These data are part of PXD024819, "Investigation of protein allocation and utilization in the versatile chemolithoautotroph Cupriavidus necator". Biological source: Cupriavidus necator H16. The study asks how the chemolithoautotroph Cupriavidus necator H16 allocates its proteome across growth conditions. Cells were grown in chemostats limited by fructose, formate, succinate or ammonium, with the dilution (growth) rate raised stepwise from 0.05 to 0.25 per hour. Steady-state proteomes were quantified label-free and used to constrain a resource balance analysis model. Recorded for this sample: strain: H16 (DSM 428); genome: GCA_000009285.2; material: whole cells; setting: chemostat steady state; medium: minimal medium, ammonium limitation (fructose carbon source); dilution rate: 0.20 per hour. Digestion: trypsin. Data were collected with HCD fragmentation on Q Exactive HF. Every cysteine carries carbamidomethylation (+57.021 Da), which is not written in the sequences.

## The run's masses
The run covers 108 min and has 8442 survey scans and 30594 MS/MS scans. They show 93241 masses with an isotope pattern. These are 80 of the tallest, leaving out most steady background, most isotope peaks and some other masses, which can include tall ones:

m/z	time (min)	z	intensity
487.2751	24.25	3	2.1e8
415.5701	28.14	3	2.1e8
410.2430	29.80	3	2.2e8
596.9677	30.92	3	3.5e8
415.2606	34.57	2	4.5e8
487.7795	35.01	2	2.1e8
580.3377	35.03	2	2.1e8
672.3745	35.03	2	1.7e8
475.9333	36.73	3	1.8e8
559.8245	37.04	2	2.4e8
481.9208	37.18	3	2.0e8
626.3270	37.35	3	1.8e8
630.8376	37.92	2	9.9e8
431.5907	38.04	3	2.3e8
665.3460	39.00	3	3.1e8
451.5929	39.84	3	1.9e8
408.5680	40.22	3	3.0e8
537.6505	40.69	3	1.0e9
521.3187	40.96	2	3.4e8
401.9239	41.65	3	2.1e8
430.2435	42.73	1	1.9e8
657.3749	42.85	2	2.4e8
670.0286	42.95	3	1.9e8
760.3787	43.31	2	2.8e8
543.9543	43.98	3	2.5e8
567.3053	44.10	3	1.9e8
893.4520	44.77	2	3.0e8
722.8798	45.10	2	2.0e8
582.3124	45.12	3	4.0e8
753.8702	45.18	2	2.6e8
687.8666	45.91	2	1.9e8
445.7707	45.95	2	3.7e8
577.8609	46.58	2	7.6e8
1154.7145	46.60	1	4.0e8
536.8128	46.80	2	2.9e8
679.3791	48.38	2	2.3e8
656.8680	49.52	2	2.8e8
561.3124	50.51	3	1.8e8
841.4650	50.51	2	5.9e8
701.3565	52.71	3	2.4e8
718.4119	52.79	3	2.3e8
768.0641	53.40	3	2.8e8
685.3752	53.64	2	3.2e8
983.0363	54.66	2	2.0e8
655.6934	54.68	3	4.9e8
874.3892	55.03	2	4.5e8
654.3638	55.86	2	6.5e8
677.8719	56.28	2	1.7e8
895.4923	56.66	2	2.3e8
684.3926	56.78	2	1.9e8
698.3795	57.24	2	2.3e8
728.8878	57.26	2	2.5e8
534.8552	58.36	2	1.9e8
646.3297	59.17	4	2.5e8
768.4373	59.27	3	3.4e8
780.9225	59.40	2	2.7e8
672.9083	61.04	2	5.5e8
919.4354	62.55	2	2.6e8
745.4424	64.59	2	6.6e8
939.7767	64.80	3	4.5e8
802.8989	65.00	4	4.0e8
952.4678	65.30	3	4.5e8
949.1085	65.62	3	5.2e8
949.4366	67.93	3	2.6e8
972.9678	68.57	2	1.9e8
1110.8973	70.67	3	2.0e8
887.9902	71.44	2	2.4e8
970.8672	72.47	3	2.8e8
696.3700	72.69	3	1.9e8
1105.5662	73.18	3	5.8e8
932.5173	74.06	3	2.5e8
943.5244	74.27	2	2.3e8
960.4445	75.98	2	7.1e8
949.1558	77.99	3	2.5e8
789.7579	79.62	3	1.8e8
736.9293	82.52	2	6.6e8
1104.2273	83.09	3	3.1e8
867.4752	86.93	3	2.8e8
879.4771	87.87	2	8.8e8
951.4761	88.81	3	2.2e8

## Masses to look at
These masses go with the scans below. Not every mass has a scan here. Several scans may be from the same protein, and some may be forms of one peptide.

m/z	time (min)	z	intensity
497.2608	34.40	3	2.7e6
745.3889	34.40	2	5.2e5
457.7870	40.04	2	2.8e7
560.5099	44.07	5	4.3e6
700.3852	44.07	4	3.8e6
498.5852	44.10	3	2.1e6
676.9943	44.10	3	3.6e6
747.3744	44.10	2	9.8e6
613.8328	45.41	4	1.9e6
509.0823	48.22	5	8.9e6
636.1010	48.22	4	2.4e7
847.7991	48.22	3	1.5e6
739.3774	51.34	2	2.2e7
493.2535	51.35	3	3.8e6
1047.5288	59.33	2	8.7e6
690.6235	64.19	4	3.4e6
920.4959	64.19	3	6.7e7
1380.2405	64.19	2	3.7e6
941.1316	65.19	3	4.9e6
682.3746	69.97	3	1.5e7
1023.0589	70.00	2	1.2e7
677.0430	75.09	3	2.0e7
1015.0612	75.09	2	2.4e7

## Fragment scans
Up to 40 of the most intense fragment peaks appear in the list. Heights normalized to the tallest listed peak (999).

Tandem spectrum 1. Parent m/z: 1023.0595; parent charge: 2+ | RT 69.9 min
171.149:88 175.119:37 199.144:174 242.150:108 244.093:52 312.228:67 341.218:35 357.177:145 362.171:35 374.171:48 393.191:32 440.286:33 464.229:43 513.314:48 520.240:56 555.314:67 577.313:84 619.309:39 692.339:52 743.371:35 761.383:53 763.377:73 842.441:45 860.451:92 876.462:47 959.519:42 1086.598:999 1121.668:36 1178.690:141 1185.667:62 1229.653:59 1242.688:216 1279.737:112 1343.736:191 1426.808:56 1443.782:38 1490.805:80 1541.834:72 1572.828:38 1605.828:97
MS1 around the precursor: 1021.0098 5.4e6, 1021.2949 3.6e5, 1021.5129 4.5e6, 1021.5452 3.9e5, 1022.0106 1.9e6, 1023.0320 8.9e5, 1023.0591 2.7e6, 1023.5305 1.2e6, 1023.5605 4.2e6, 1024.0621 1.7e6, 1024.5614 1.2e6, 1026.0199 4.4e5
Call: VVLQDFTGVPLLADLAAM[+15.9949]R
Est. probability: 0.99
From: Aconitate hydratase (acnA, Q0K8F1)
What each peak is: {"1086.598": "y10", "1242.688": "y12", "1343.736": "y13", "199.144": "b2", "357.177": "internal-LQD", "1178.690": "y12-CH4SO", "1279.737": "y13-CH4SO", "242.150": "internal-LQ", "1605.828": "y15", "860.451": "b8", "171.149": "a2", "577.313": "y5", "1490.805": "y14", "763.377": "y7", "1541.834": "y15-CH4SO", "312.228": "b3", "555.314": "b5", "1185.667": "y11", "1426.808": "y14-CH4SO", "244.093": "internal-QD", "692.339": "y6", "513.314": "y5-CH4SO", "876.462": "y8", "842.441": "b8-H2O", "464.229": "y4", "959.519": "b9", "175.119": "y1", "1121.668": "y11-CH4SO", "341.218": "internal-VLQ", "440.286": "b4", "393.191": "y3"}

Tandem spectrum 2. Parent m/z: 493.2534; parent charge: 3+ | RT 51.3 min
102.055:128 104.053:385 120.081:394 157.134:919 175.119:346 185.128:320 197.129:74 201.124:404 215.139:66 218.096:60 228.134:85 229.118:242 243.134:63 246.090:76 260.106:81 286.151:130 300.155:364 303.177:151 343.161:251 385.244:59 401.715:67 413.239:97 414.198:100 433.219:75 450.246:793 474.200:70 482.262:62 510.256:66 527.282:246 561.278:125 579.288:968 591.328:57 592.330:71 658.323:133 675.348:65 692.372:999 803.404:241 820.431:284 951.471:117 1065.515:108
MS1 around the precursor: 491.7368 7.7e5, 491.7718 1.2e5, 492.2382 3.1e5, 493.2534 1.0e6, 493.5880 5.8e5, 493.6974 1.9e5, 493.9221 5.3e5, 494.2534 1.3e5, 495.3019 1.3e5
Call: ALDLNMQLEFQR
Est. probability: 0.99
From: Aconitate hydratase (acnA, Q0K8F1)
What each peak is: {"692.372": "y5", "579.288": "y4", "157.134": "a2", "450.246": "y3", "201.124": "internal-LD-CO", "120.081": "immonium F", "104.053": "immonium M", "300.155": "b3", "175.119": "y1", "185.128": "b2", "820.431": "y6", "343.161": "internal-DLN", "527.282": "b5", "229.118": "internal-LD", "803.404": "y6-NH3", "303.177": "y2", "658.323": "b6", "286.151": "y2-NH3", "102.055": "immonium E", "561.278": "y4-H2O", "951.471": "y7", "1065.515": "y8", "413.239": "b4", "228.134": "internal-LN", "260.106": "internal-MQ", "246.090": "internal-NM", "433.219": "y3-NH3", "474.200": "internal-DLNM", "401.715": "y6-H2O^2", "510.256": "b5-NH3", "215.139": "internal-LE-CO", "675.348": "y5-NH3", "243.134": "internal-LE", "218.096": "internal-NM-CO", "385.244": "a4"}

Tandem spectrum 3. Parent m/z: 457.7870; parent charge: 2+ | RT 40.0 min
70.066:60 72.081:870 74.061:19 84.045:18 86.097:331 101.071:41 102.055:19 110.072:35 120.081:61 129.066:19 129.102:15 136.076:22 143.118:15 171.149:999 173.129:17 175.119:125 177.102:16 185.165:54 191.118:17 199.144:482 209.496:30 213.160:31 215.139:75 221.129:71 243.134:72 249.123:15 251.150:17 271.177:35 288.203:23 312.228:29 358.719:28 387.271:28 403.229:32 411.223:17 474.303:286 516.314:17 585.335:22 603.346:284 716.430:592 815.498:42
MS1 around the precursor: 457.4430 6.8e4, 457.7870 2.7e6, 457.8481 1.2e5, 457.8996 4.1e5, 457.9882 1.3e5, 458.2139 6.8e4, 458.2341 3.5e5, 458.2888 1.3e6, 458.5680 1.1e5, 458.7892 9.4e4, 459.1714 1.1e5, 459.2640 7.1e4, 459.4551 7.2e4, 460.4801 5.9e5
Call: VVLESVLR
Est. probability: 0.99
From: Aconitate hydratase (acnA, Q0K8F1)
What each peak is: {"171.149": "a2", "72.081": "immonium V", "716.430": "y6", "199.144": "b2", "86.097": "immonium L/I", "474.303": "y4", "603.346": "y5", "175.119": "y1", "215.139": "internal-LE-CO", "243.134": "internal-LE", "185.165": "internal-VL-CO", "815.498": "y7", "271.177": "y2-NH3", "213.160": "internal-VL", "312.228": "b3", "387.271": "y3", "358.719": "y6^2", "288.203": "y2", "585.335": "y5-H2O", "102.055": "immonium E", "84.045": "immonium E-H2O"}

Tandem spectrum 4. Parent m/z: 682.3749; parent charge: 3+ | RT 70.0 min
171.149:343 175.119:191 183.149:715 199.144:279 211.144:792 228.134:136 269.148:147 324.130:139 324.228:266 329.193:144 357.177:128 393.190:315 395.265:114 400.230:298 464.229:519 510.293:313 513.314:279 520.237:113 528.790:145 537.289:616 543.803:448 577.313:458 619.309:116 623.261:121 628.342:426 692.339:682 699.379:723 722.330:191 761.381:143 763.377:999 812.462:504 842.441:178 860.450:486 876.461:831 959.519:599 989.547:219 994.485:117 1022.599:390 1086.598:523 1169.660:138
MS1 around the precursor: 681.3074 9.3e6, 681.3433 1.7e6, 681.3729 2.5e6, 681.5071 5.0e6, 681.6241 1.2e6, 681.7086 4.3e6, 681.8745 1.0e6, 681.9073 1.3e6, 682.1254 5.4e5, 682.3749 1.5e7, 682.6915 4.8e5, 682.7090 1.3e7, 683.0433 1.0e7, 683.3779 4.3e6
The same neutral mass as scan 1, in a different charge state and at about the same time. The peaks in common include that scan's y1, y3, y4, y5, y6, y7, y8 and y10.
Call: VVLQDFTGVPLLADLAAM[+15.9949]R
Est. probability: 0.99
From: Aconitate hydratase (acnA, Q0K8F1)
What each peak is: {"763.377": "y7", "876.461": "y8", "211.144": "internal-PL", "699.379": "y7-CH4SO", "183.149": "internal-PL-CO", "692.339": "y6", "959.519": "b9", "1086.598": "y10", "464.229": "y4", "812.462": "y8-CH4SO", "860.450": "b8", "577.313": "y5", "543.803": "y10^2", "628.342": "y6-CH4SO", "1022.599": "y10-CH4SO", "171.149": "a2", "393.190": "y3", "510.293": "internal-PLLAD", "400.230": "y4-CH4SO", "199.144": "b2", "513.314": "y5-CH4SO", "324.228": "internal-PLL", "989.547": "y9", "175.119": "y1", "842.441": "b8-H2O", "329.193": "y3-CH4SO", "1169.660": "b11", "357.177": "internal-LQD", "395.265": "internal-PLLA"}

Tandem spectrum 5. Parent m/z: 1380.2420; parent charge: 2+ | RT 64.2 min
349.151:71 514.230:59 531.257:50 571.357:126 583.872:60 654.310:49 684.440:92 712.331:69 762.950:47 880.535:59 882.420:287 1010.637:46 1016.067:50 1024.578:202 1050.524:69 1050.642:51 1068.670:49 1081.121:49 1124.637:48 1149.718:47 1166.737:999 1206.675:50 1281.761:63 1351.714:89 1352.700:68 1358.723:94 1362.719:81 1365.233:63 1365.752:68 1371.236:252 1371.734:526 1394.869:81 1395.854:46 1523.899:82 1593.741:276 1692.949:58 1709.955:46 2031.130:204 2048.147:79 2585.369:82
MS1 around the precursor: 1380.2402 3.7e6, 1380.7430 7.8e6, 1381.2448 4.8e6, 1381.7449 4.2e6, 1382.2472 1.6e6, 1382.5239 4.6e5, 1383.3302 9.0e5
Call: GQYYSLPQLGEELDVAVGRLPVSIR
Est. probability: 0.99
From: Aconitate hydratase (acnA, Q0K8F1)
What each peak is: {"1166.737": "y11", "1371.734": "prec-NH3^2", "1593.741": "b14", "1371.236": "prec-H2O^2", "2031.130": "y19-NH3", "1024.578": "y19^2", "571.357": "y5", "684.440": "y6", "2585.369": "b24", "1523.899": "y14", "2048.147": "y19", "349.151": "b3", "712.331": "b6", "1050.524": "b9", "1281.761": "y12", "880.535": "y8-NH3", "1050.642": "y10-NH3", "1016.067": "y19-NH3^2", "1081.121": "y20^2", "654.310": "internal-PQLGEE", "1124.637": "y21^2", "1149.718": "y11-NH3", "1709.955": "y16"}

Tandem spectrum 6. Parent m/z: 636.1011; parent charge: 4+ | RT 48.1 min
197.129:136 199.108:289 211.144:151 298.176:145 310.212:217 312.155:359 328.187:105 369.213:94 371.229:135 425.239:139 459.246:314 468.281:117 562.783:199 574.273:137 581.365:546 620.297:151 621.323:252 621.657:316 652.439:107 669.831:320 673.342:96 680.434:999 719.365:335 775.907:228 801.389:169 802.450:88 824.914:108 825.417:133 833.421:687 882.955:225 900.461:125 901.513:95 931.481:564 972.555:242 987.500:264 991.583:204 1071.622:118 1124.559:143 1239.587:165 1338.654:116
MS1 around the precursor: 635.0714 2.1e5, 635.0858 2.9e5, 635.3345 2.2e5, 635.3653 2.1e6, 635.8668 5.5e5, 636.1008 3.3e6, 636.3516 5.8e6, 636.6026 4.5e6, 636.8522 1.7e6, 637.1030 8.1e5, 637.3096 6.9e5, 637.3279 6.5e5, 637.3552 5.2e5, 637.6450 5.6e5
Call: KIEPLVPVDLVVDHSVQVDHFR
Est. probability: 0.99
From: Aconitate hydratase (acnA, Q0K8F1)
What each peak is: {"680.434": "b6", "833.421": "y14^2", "931.481": "y16^2", "581.365": "b5", "312.155": "internal-PVD", "719.365": "y12^2", "669.831": "y11^2", "621.657": "y16^3 isotope", "459.246": "y3", "987.500": "y8", "621.323": "y16^3", "775.907": "y13^2", "882.955": "y15^2", "310.212": "internal-PLV", "991.583": "b9", "562.783": "y9^2", "1239.587": "y10", "211.144": "internal-PL", "620.297": "y10^2", "1124.559": "y9", "425.239": "internal-PVDL", "574.273": "y4", "197.129": "internal-VP", "371.229": "b3", "825.417": "y14-NH3^2 isotope", "900.461": "y7", "468.281": "b4", "1338.654": "y11", "824.914": "y14-NH3^2", "652.439": "a6", "328.187": "internal-VDL", "673.342": "y5"}

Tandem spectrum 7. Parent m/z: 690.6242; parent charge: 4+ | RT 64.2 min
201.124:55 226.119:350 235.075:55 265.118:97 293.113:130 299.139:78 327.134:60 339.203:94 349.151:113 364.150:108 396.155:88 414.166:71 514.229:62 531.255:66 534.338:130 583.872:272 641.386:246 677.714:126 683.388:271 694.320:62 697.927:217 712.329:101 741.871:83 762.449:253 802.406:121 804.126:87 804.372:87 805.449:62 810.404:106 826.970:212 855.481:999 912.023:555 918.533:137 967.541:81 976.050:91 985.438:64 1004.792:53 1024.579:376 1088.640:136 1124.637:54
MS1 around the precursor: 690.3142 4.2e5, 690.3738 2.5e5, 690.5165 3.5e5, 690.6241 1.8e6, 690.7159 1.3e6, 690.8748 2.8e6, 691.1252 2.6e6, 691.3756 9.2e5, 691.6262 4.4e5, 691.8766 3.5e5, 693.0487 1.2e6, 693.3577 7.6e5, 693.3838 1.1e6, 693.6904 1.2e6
The same neutral mass as scan 5, in a different charge state and at about the same time. Recurring here: that scan's b3, b6, y19^2 and y21^2.
Call: GQYYSLPQLGEELDVAVGRLPVSIR
Est. probability: 0.99
From: Aconitate hydratase (acnA, Q0K8F1)
What each peak is: {"855.481": "y16^2", "912.023": "y17^2", "1024.579": "y19^2", "226.119": "internal-PQ", "583.872": "y11^2", "683.388": "y19^3", "762.449": "y14^2", "641.386": "y12^2", "697.927": "y13^2", "826.970": "y15^2", "534.338": "y10^2", "349.151": "b3", "712.329": "b6", "339.203": "internal-LPQ", "976.050": "y18^2", "396.155": "internal-YYS-H2O", "967.541": "y18-NH3^2", "299.139": "internal-YY-CO", "414.166": "internal-YYS", "694.320": "b6-H2O", "327.134": "internal-YY", "201.124": "internal-SL", "1124.637": "y21^2"}

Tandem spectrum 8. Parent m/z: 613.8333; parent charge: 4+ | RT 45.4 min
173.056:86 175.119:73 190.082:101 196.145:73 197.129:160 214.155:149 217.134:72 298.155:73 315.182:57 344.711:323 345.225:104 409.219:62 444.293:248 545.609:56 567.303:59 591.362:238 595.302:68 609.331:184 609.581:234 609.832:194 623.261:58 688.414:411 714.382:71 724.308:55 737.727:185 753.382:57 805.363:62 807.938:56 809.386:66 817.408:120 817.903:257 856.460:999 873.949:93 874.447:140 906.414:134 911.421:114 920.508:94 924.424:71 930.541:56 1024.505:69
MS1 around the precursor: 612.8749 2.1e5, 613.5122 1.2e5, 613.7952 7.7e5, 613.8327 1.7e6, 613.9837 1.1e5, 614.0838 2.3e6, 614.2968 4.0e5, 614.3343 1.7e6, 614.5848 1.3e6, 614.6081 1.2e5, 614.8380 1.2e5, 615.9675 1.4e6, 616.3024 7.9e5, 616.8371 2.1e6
Call: QLANWKPNAERVDEIPFVVAR
Est. probability: 0.99
From: Aconitate hydratase (acnA, Q0K8F1)
What each peak is: {"856.460": "y15^2", "688.414": "y6", "344.711": "y6^2", "817.903": "b14-NH3^2", "444.293": "y4", "591.362": "y5", "609.581": "prec-NH3^4", "609.832": "prec-NH3^4 isotope", "737.727": "y19^3", "609.331": "prec-H2O^4", "214.155": "a2", "874.447": "b15-NH3^2", "817.408": "b14-H2O^2", "345.225": "y3", "920.508": "y16^2", "873.949": "b15-H2O^2", "175.119": "y1", "595.302": "b5-H2O", "409.219": "b4-H2O", "753.382": "b13-NH3^2", "315.182": "internal-WK", "807.938": "y14^2", "930.541": "y8"}

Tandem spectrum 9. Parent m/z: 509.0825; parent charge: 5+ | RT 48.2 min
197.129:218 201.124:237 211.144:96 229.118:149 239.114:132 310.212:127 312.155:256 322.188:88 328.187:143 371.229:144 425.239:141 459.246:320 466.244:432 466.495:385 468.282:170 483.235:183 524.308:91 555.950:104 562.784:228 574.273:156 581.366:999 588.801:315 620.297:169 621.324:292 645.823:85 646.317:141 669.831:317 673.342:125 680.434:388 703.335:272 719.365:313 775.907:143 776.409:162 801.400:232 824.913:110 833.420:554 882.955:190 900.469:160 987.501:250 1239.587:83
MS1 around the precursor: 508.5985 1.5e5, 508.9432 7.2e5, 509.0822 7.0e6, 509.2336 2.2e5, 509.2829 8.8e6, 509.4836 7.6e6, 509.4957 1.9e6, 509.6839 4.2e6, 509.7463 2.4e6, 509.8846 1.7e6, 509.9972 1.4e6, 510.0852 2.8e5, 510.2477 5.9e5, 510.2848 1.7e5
The same neutral mass as scan 6, in a different charge state and at about the same time. Shared peaks include that scan's y10, y10^2, y11^2, y12^2, y13^2, y14^2, y15^2 and y16^3.
Call: KIEPLVPVDLVVDHSVQVDHFR
Est. probability: 0.99
From: Aconitate hydratase (acnA, Q0K8F1)
What each peak is: {"581.366": "b5", "833.420": "y14^2", "680.434": "b6", "459.246": "y3", "669.831": "y11^2", "719.365": "y12^2", "621.324": "y16^3", "312.155": "internal-PVD", "987.501": "y8", "201.124": "internal-DL-CO", "801.400": "y6", "562.784": "y9^2", "197.129": "internal-VP", "882.955": "y15^2", "468.282": "b4", "620.297": "y10^2", "776.409": "y13^2 isotope", "900.469": "y7", "574.273": "y4", "229.118": "internal-DL", "371.229": "b3", "775.907": "y13^2", "328.187": "internal-VDL", "425.239": "internal-PVDL", "310.212": "internal-PLV", "673.342": "y5", "824.913": "y14-NH3^2", "555.950": "y14^3", "211.144": "internal-PL", "524.308": "internal-PVDLV", "322.188": "y2", "1239.587": "y10"}

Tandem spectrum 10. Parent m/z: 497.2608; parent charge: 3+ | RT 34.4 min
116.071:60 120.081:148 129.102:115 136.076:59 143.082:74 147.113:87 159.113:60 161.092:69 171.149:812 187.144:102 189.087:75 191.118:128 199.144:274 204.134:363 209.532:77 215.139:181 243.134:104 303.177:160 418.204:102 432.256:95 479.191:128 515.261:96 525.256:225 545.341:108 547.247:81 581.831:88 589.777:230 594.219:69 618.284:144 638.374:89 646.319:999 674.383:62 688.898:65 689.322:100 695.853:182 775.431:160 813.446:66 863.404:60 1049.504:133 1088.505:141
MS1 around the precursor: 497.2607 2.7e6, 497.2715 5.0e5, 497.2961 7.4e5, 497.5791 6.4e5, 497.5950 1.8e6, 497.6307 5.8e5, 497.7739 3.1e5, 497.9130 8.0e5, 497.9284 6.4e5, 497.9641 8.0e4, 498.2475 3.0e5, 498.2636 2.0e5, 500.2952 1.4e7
Against scan 3, this peptide measures about 575.20 Da heavier. Recurring here: that scan's b2. Moved by the same mass, divided by the ion's charge: that scan's y2 to 863.404 (y7 here), y4 to 1049.504 (y9 here), y6^2 to 646.319 (y11^2 here).
Call: VVLESVLRN[+0.9840]CDGK
Est. probability: 0.98
From: Aconitate hydratase (acnA, Q0K8F1)
What each peak is: {"646.319": "y11^2", "171.149": "a2", "204.134": "y2", "199.144": "b2", "589.777": "y10^2", "525.256": "y9^2", "695.853": "y12^2", "215.139": "internal-LE-CO", "1049.504": "y9", "479.191": "y4", "129.102": "y1-H2O", "243.134": "internal-LE", "147.113": "y1", "594.219": "y5", "863.404": "y7"}

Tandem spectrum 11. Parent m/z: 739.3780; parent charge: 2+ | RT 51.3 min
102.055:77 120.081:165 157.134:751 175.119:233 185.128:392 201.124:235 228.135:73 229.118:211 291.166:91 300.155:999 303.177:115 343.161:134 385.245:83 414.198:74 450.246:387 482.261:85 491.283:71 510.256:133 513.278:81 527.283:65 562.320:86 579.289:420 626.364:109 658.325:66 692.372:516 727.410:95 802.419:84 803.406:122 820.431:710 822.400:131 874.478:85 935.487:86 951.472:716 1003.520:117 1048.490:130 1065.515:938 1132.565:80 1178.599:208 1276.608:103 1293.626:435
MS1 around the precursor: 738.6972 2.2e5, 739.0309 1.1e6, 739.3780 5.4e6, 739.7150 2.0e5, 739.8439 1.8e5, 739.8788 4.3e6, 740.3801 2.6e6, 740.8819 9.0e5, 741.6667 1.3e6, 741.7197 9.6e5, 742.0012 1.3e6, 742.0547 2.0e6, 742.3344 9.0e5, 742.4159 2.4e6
The same neutral mass as scan 2, in a different charge state and at about the same time. The peaks in common include that scan's y1, y2, y3, y4, y5, y6, y7 and y8.
Call: ALDLNMQLEFQR
Est. probability: 0.99
From: Aconitate hydratase (acnA, Q0K8F1)
What each peak is: {"300.155": "b3", "1065.515": "y8", "157.134": "a2", "951.472": "y7", "820.431": "y6", "692.372": "y5", "1293.626": "y10", "579.289": "y4", "185.128": "b2", "450.246": "y3", "201.124": "internal-LD-CO", "175.119": "y1", "229.118": "internal-LD", "1178.599": "y9", "120.081": "immonium F", "343.161": "internal-DLN", "510.256": "b5-NH3", "1048.490": "y8-NH3", "803.406": "y6-NH3", "303.177": "y2", "1276.608": "y10-NH3", "802.419": "y6-H2O", "102.055": "immonium E", "228.135": "internal-LN", "658.325": "b6", "527.283": "b5"}

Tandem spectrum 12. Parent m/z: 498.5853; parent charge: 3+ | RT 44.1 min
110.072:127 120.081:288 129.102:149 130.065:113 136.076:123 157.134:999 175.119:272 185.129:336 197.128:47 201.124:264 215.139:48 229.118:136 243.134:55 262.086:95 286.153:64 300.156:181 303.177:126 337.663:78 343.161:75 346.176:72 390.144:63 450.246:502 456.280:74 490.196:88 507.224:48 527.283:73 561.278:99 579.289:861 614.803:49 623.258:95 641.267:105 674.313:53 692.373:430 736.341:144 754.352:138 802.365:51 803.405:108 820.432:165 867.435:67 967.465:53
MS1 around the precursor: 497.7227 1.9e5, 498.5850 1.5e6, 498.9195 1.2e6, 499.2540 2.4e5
Compared with scan 11, the neutral mass is about 15.99 Da heavier. Recurring here: scan 11's b3, b5, y1, y2, y3, y4, y5 and y6. Shifted by that mass: that scan's b6 to 674.313, y7 to 967.465.
Call: ALDLNM[+15.9949]QLEFQR
Est. probability: 0.99
From: Aconitate hydratase (acnA, Q0K8F1)
What each peak is: {"157.134": "a2", "579.289": "y4", "450.246": "y3", "692.373": "y5", "185.129": "b2", "120.081": "immonium F", "175.119": "y1", "201.124": "internal-LD-CO", "300.156": "b3", "820.432": "y6", "229.118": "internal-LD", "303.177": "y2", "803.405": "y6-NH3", "561.278": "y4-H2O", "262.086": "internal-NM[+15.9949]", "490.196": "internal-DLNM[+15.9949]", "343.161": "internal-DLN", "527.283": "b5", "286.153": "y2-NH3", "390.144": "internal-NM[+15.9949]Q", "243.134": "internal-LE", "674.313": "b6", "967.465": "y7", "215.139": "internal-LE-CO"}

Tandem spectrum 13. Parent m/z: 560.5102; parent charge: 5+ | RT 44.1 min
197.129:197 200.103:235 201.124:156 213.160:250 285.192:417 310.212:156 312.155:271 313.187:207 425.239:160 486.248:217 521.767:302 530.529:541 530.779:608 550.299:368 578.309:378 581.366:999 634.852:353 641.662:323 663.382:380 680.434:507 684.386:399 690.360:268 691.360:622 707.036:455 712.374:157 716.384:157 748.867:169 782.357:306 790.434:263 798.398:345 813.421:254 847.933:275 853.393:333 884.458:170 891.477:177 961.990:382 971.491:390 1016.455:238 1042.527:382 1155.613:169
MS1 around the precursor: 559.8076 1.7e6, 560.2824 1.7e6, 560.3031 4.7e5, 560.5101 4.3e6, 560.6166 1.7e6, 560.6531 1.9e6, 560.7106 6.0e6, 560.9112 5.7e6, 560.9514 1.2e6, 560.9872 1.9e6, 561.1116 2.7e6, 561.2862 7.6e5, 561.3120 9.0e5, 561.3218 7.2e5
Against scan 9, this peptide measures about 257.14 Da heavier. Shared peaks include scan 9's b5 and b6. Shifted by that mass, divided by the ion's charge: scan 9's y3 to 716.384 (y5 here), y10^2 to 748.867 (y12^2 here), y11^2 to 798.398 (y13^2 here), y12^2 to 847.933 (y14^2 here), y14^2 to 961.990 (y16^2 here).
Call: KIEPLVPVDLVVDHSVQVDHFREK
Est. probability: 0.90
From: Aconitate hydratase (acnA, Q0K8F1)
What each peak is: {"581.366": "b5", "680.434": "b6", "707.036": "y18^3", "961.990": "y16^2", "798.398": "y13^2", "641.662": "y16^3", "847.933": "y14^2", "312.155": "internal-PVD", "748.867": "y12^2", "425.239": "internal-PVDL", "716.384": "y5", "310.212": "internal-PLV"}
Another precursor seems to contribute: EHGLIIYADEIYDK [z=3] - b5 550.299, b6 663.382, y6 782.357, y7 853.393, y8 1016.455

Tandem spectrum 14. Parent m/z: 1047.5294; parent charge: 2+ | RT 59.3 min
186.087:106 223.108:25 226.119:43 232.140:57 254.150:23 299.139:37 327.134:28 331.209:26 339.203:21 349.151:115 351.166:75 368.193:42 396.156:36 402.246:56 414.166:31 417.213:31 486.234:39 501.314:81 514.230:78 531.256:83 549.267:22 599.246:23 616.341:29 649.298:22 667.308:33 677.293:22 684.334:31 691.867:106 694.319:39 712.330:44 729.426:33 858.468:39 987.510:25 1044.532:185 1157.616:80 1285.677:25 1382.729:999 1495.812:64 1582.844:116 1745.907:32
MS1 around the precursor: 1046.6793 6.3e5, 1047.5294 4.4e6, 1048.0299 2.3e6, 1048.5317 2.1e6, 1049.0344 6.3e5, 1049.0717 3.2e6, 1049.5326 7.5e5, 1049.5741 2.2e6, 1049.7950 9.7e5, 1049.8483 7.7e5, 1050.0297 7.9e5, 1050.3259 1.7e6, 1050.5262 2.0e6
Relative to scan 7, the neutral mass is about 665.42 Da lighter. Recurring here: that scan's b3 and b6. Shifted by that mass, divided by the ion's charge: that scan's y19^2 to 691.867 (y13^2 here).
Call: GQYYSLPQLGEELDVAVGR
Est. probability: 0.99
From: Aconitate hydratase (acnA, Q0K8F1)
What each peak is: {"1382.729": "y13", "1044.532": "y10", "1582.844": "y15", "349.151": "b3", "186.087": "b2", "691.867": "y13^2", "501.314": "y5", "1157.616": "y11", "1495.812": "y14", "232.140": "y2", "402.246": "y4", "712.330": "b6", "226.119": "internal-PQ", "694.319": "b6-H2O", "858.468": "y8", "299.139": "internal-YY-CO", "396.156": "internal-YYS-H2O", "729.426": "y7", "1745.907": "y16", "414.166": "internal-YYS", "684.334": "a6", "616.341": "y6", "327.134": "internal-YY", "331.209": "y3", "1285.677": "y12", "987.510": "y9", "599.246": "b5", "339.203": "internal-LPQ"}

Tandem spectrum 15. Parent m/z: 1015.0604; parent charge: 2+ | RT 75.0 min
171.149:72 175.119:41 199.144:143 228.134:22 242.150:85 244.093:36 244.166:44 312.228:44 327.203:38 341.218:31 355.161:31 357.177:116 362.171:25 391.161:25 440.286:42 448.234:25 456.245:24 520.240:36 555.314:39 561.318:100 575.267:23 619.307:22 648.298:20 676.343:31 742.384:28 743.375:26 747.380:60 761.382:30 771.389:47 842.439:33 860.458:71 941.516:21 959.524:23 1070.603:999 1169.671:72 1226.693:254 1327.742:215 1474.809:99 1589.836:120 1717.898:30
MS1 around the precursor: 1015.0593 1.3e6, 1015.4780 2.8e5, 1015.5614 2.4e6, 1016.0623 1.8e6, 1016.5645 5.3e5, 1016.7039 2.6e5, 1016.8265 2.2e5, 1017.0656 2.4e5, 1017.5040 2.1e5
Relative to scan 4, the neutral mass is about 16.00 Da lighter. The peaks in common include that scan's b2, b8, b9 and y1. Moved by the same mass: scan 4's y4 to 448.234, y5 to 561.318, y6 to 676.343, y7 to 747.380, y10 to 1070.603.
Call: VVLQDFTGVPLLADLAAMR
Est. probability: 0.99
From: Aconitate hydratase (acnA, Q0K8F1)
What each peak is: {"1070.603": "y10", "1226.693": "y12", "1327.742": "y13", "199.144": "b2", "1589.836": "y15", "357.177": "internal-LQD", "561.318": "y5", "1474.809": "y14", "242.150": "internal-LQ", "171.149": "a2", "860.458": "b8", "747.380": "y7", "312.228": "b3", "440.286": "b4", "175.119": "y1", "555.314": "b5", "244.093": "internal-QD", "842.439": "b8-H2O", "676.343": "y6", "341.218": "internal-VLQ", "1717.898": "y16", "391.161": "internal-QDF", "448.234": "y4", "456.245": "internal-VLQD", "959.524": "b9", "941.516": "b9-H2O"}

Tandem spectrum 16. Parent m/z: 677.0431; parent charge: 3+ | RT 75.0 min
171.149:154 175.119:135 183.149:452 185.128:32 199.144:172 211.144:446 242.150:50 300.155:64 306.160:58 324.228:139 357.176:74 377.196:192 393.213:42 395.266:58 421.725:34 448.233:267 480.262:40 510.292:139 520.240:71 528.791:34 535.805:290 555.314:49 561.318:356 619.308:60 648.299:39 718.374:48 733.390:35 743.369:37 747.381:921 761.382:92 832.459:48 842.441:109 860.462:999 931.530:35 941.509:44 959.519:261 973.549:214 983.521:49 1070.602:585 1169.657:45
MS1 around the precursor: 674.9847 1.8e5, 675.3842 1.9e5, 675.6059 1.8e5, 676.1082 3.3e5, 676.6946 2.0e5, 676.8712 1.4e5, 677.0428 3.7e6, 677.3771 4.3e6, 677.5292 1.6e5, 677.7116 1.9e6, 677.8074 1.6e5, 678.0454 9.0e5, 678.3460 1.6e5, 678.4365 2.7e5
The same neutral mass as scan 15, in a different charge state and at about the same time. Recurring here: that scan's b2, b5, b9, y1, y4, y5, y7 and y10.
Call: VVLQDFTGVPLLADLAAMR
Est. probability: 0.99
From: Aconitate hydratase (acnA, Q0K8F1)
What each peak is: {"747.381": "y7", "1070.602": "y10", "183.149": "internal-PL-CO", "211.144": "internal-PL", "561.318": "y5", "535.805": "y10^2", "448.233": "y4", "959.519": "b9", "973.549": "y9", "377.196": "y3", "199.144": "b2", "171.149": "a2", "510.292": "internal-PLLAD", "324.228": "internal-PLL", "175.119": "y1", "842.441": "b8-H2O", "357.176": "internal-LQD", "300.155": "internal-LAD", "306.160": "y2", "395.266": "internal-PLLA", "242.150": "internal-LQ", "555.314": "b5", "1169.657": "b11", "941.509": "b9-H2O", "931.530": "a9", "185.128": "internal-LA"}

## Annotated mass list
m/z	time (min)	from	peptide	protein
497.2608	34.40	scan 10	VVLESVLRN[+0.9840]CDGK	acnA
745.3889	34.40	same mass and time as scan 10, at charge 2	VVLESVLRN[+0.9840]CDGK	acnA
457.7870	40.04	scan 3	VVLESVLR	acnA
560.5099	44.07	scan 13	KIEPLVPVDLVVDHSVQVDHFREK	acnA
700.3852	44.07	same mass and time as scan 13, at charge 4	KIEPLVPVDLVVDHSVQVDHFREK	acnA
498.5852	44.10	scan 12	ALDLNM[+15.9949]QLEFQR	acnA
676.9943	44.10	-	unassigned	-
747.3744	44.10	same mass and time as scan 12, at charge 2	ALDLNM[+15.9949]QLEFQR	acnA
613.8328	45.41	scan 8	QLANWKPNAERVDEIPFVVAR	acnA
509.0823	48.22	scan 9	KIEPLVPVDLVVDHSVQVDHFR	acnA
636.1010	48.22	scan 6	KIEPLVPVDLVVDHSVQVDHFR	acnA
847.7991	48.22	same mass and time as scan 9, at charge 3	KIEPLVPVDLVVDHSVQVDHFR	acnA
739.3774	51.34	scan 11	ALDLNMQLEFQR	acnA
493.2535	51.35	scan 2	ALDLNMQLEFQR	acnA
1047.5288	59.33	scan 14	GQYYSLPQLGEELDVAVGR	acnA
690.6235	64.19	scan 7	GQYYSLPQLGEELDVAVGRLPVSIR	acnA
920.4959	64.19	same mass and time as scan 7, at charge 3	GQYYSLPQLGEELDVAVGRLPVSIR	acnA
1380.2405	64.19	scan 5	GQYYSLPQLGEELDVAVGRLPVSIR	acnA
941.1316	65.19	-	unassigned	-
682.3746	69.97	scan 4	VVLQDFTGVPLLADLAAM[+15.9949]R	acnA
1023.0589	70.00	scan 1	VVLQDFTGVPLLADLAAM[+15.9949]R	acnA
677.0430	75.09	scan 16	VVLQDFTGVPLLADLAAMR	acnA
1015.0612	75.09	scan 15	VVLQDFTGVPLLADLAAMR	acnA

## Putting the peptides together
- Scans 1, 2, 3, 4, 5, 6, 7, 8, 9, 10, 11, 12, 13, 14, 15 and 16: 9 peptides of Aconitate hydratase (acnA, Q0K8F1). These scans cover residues 20-57, 66-105, 117-140 and 142-153 of its 901 residues.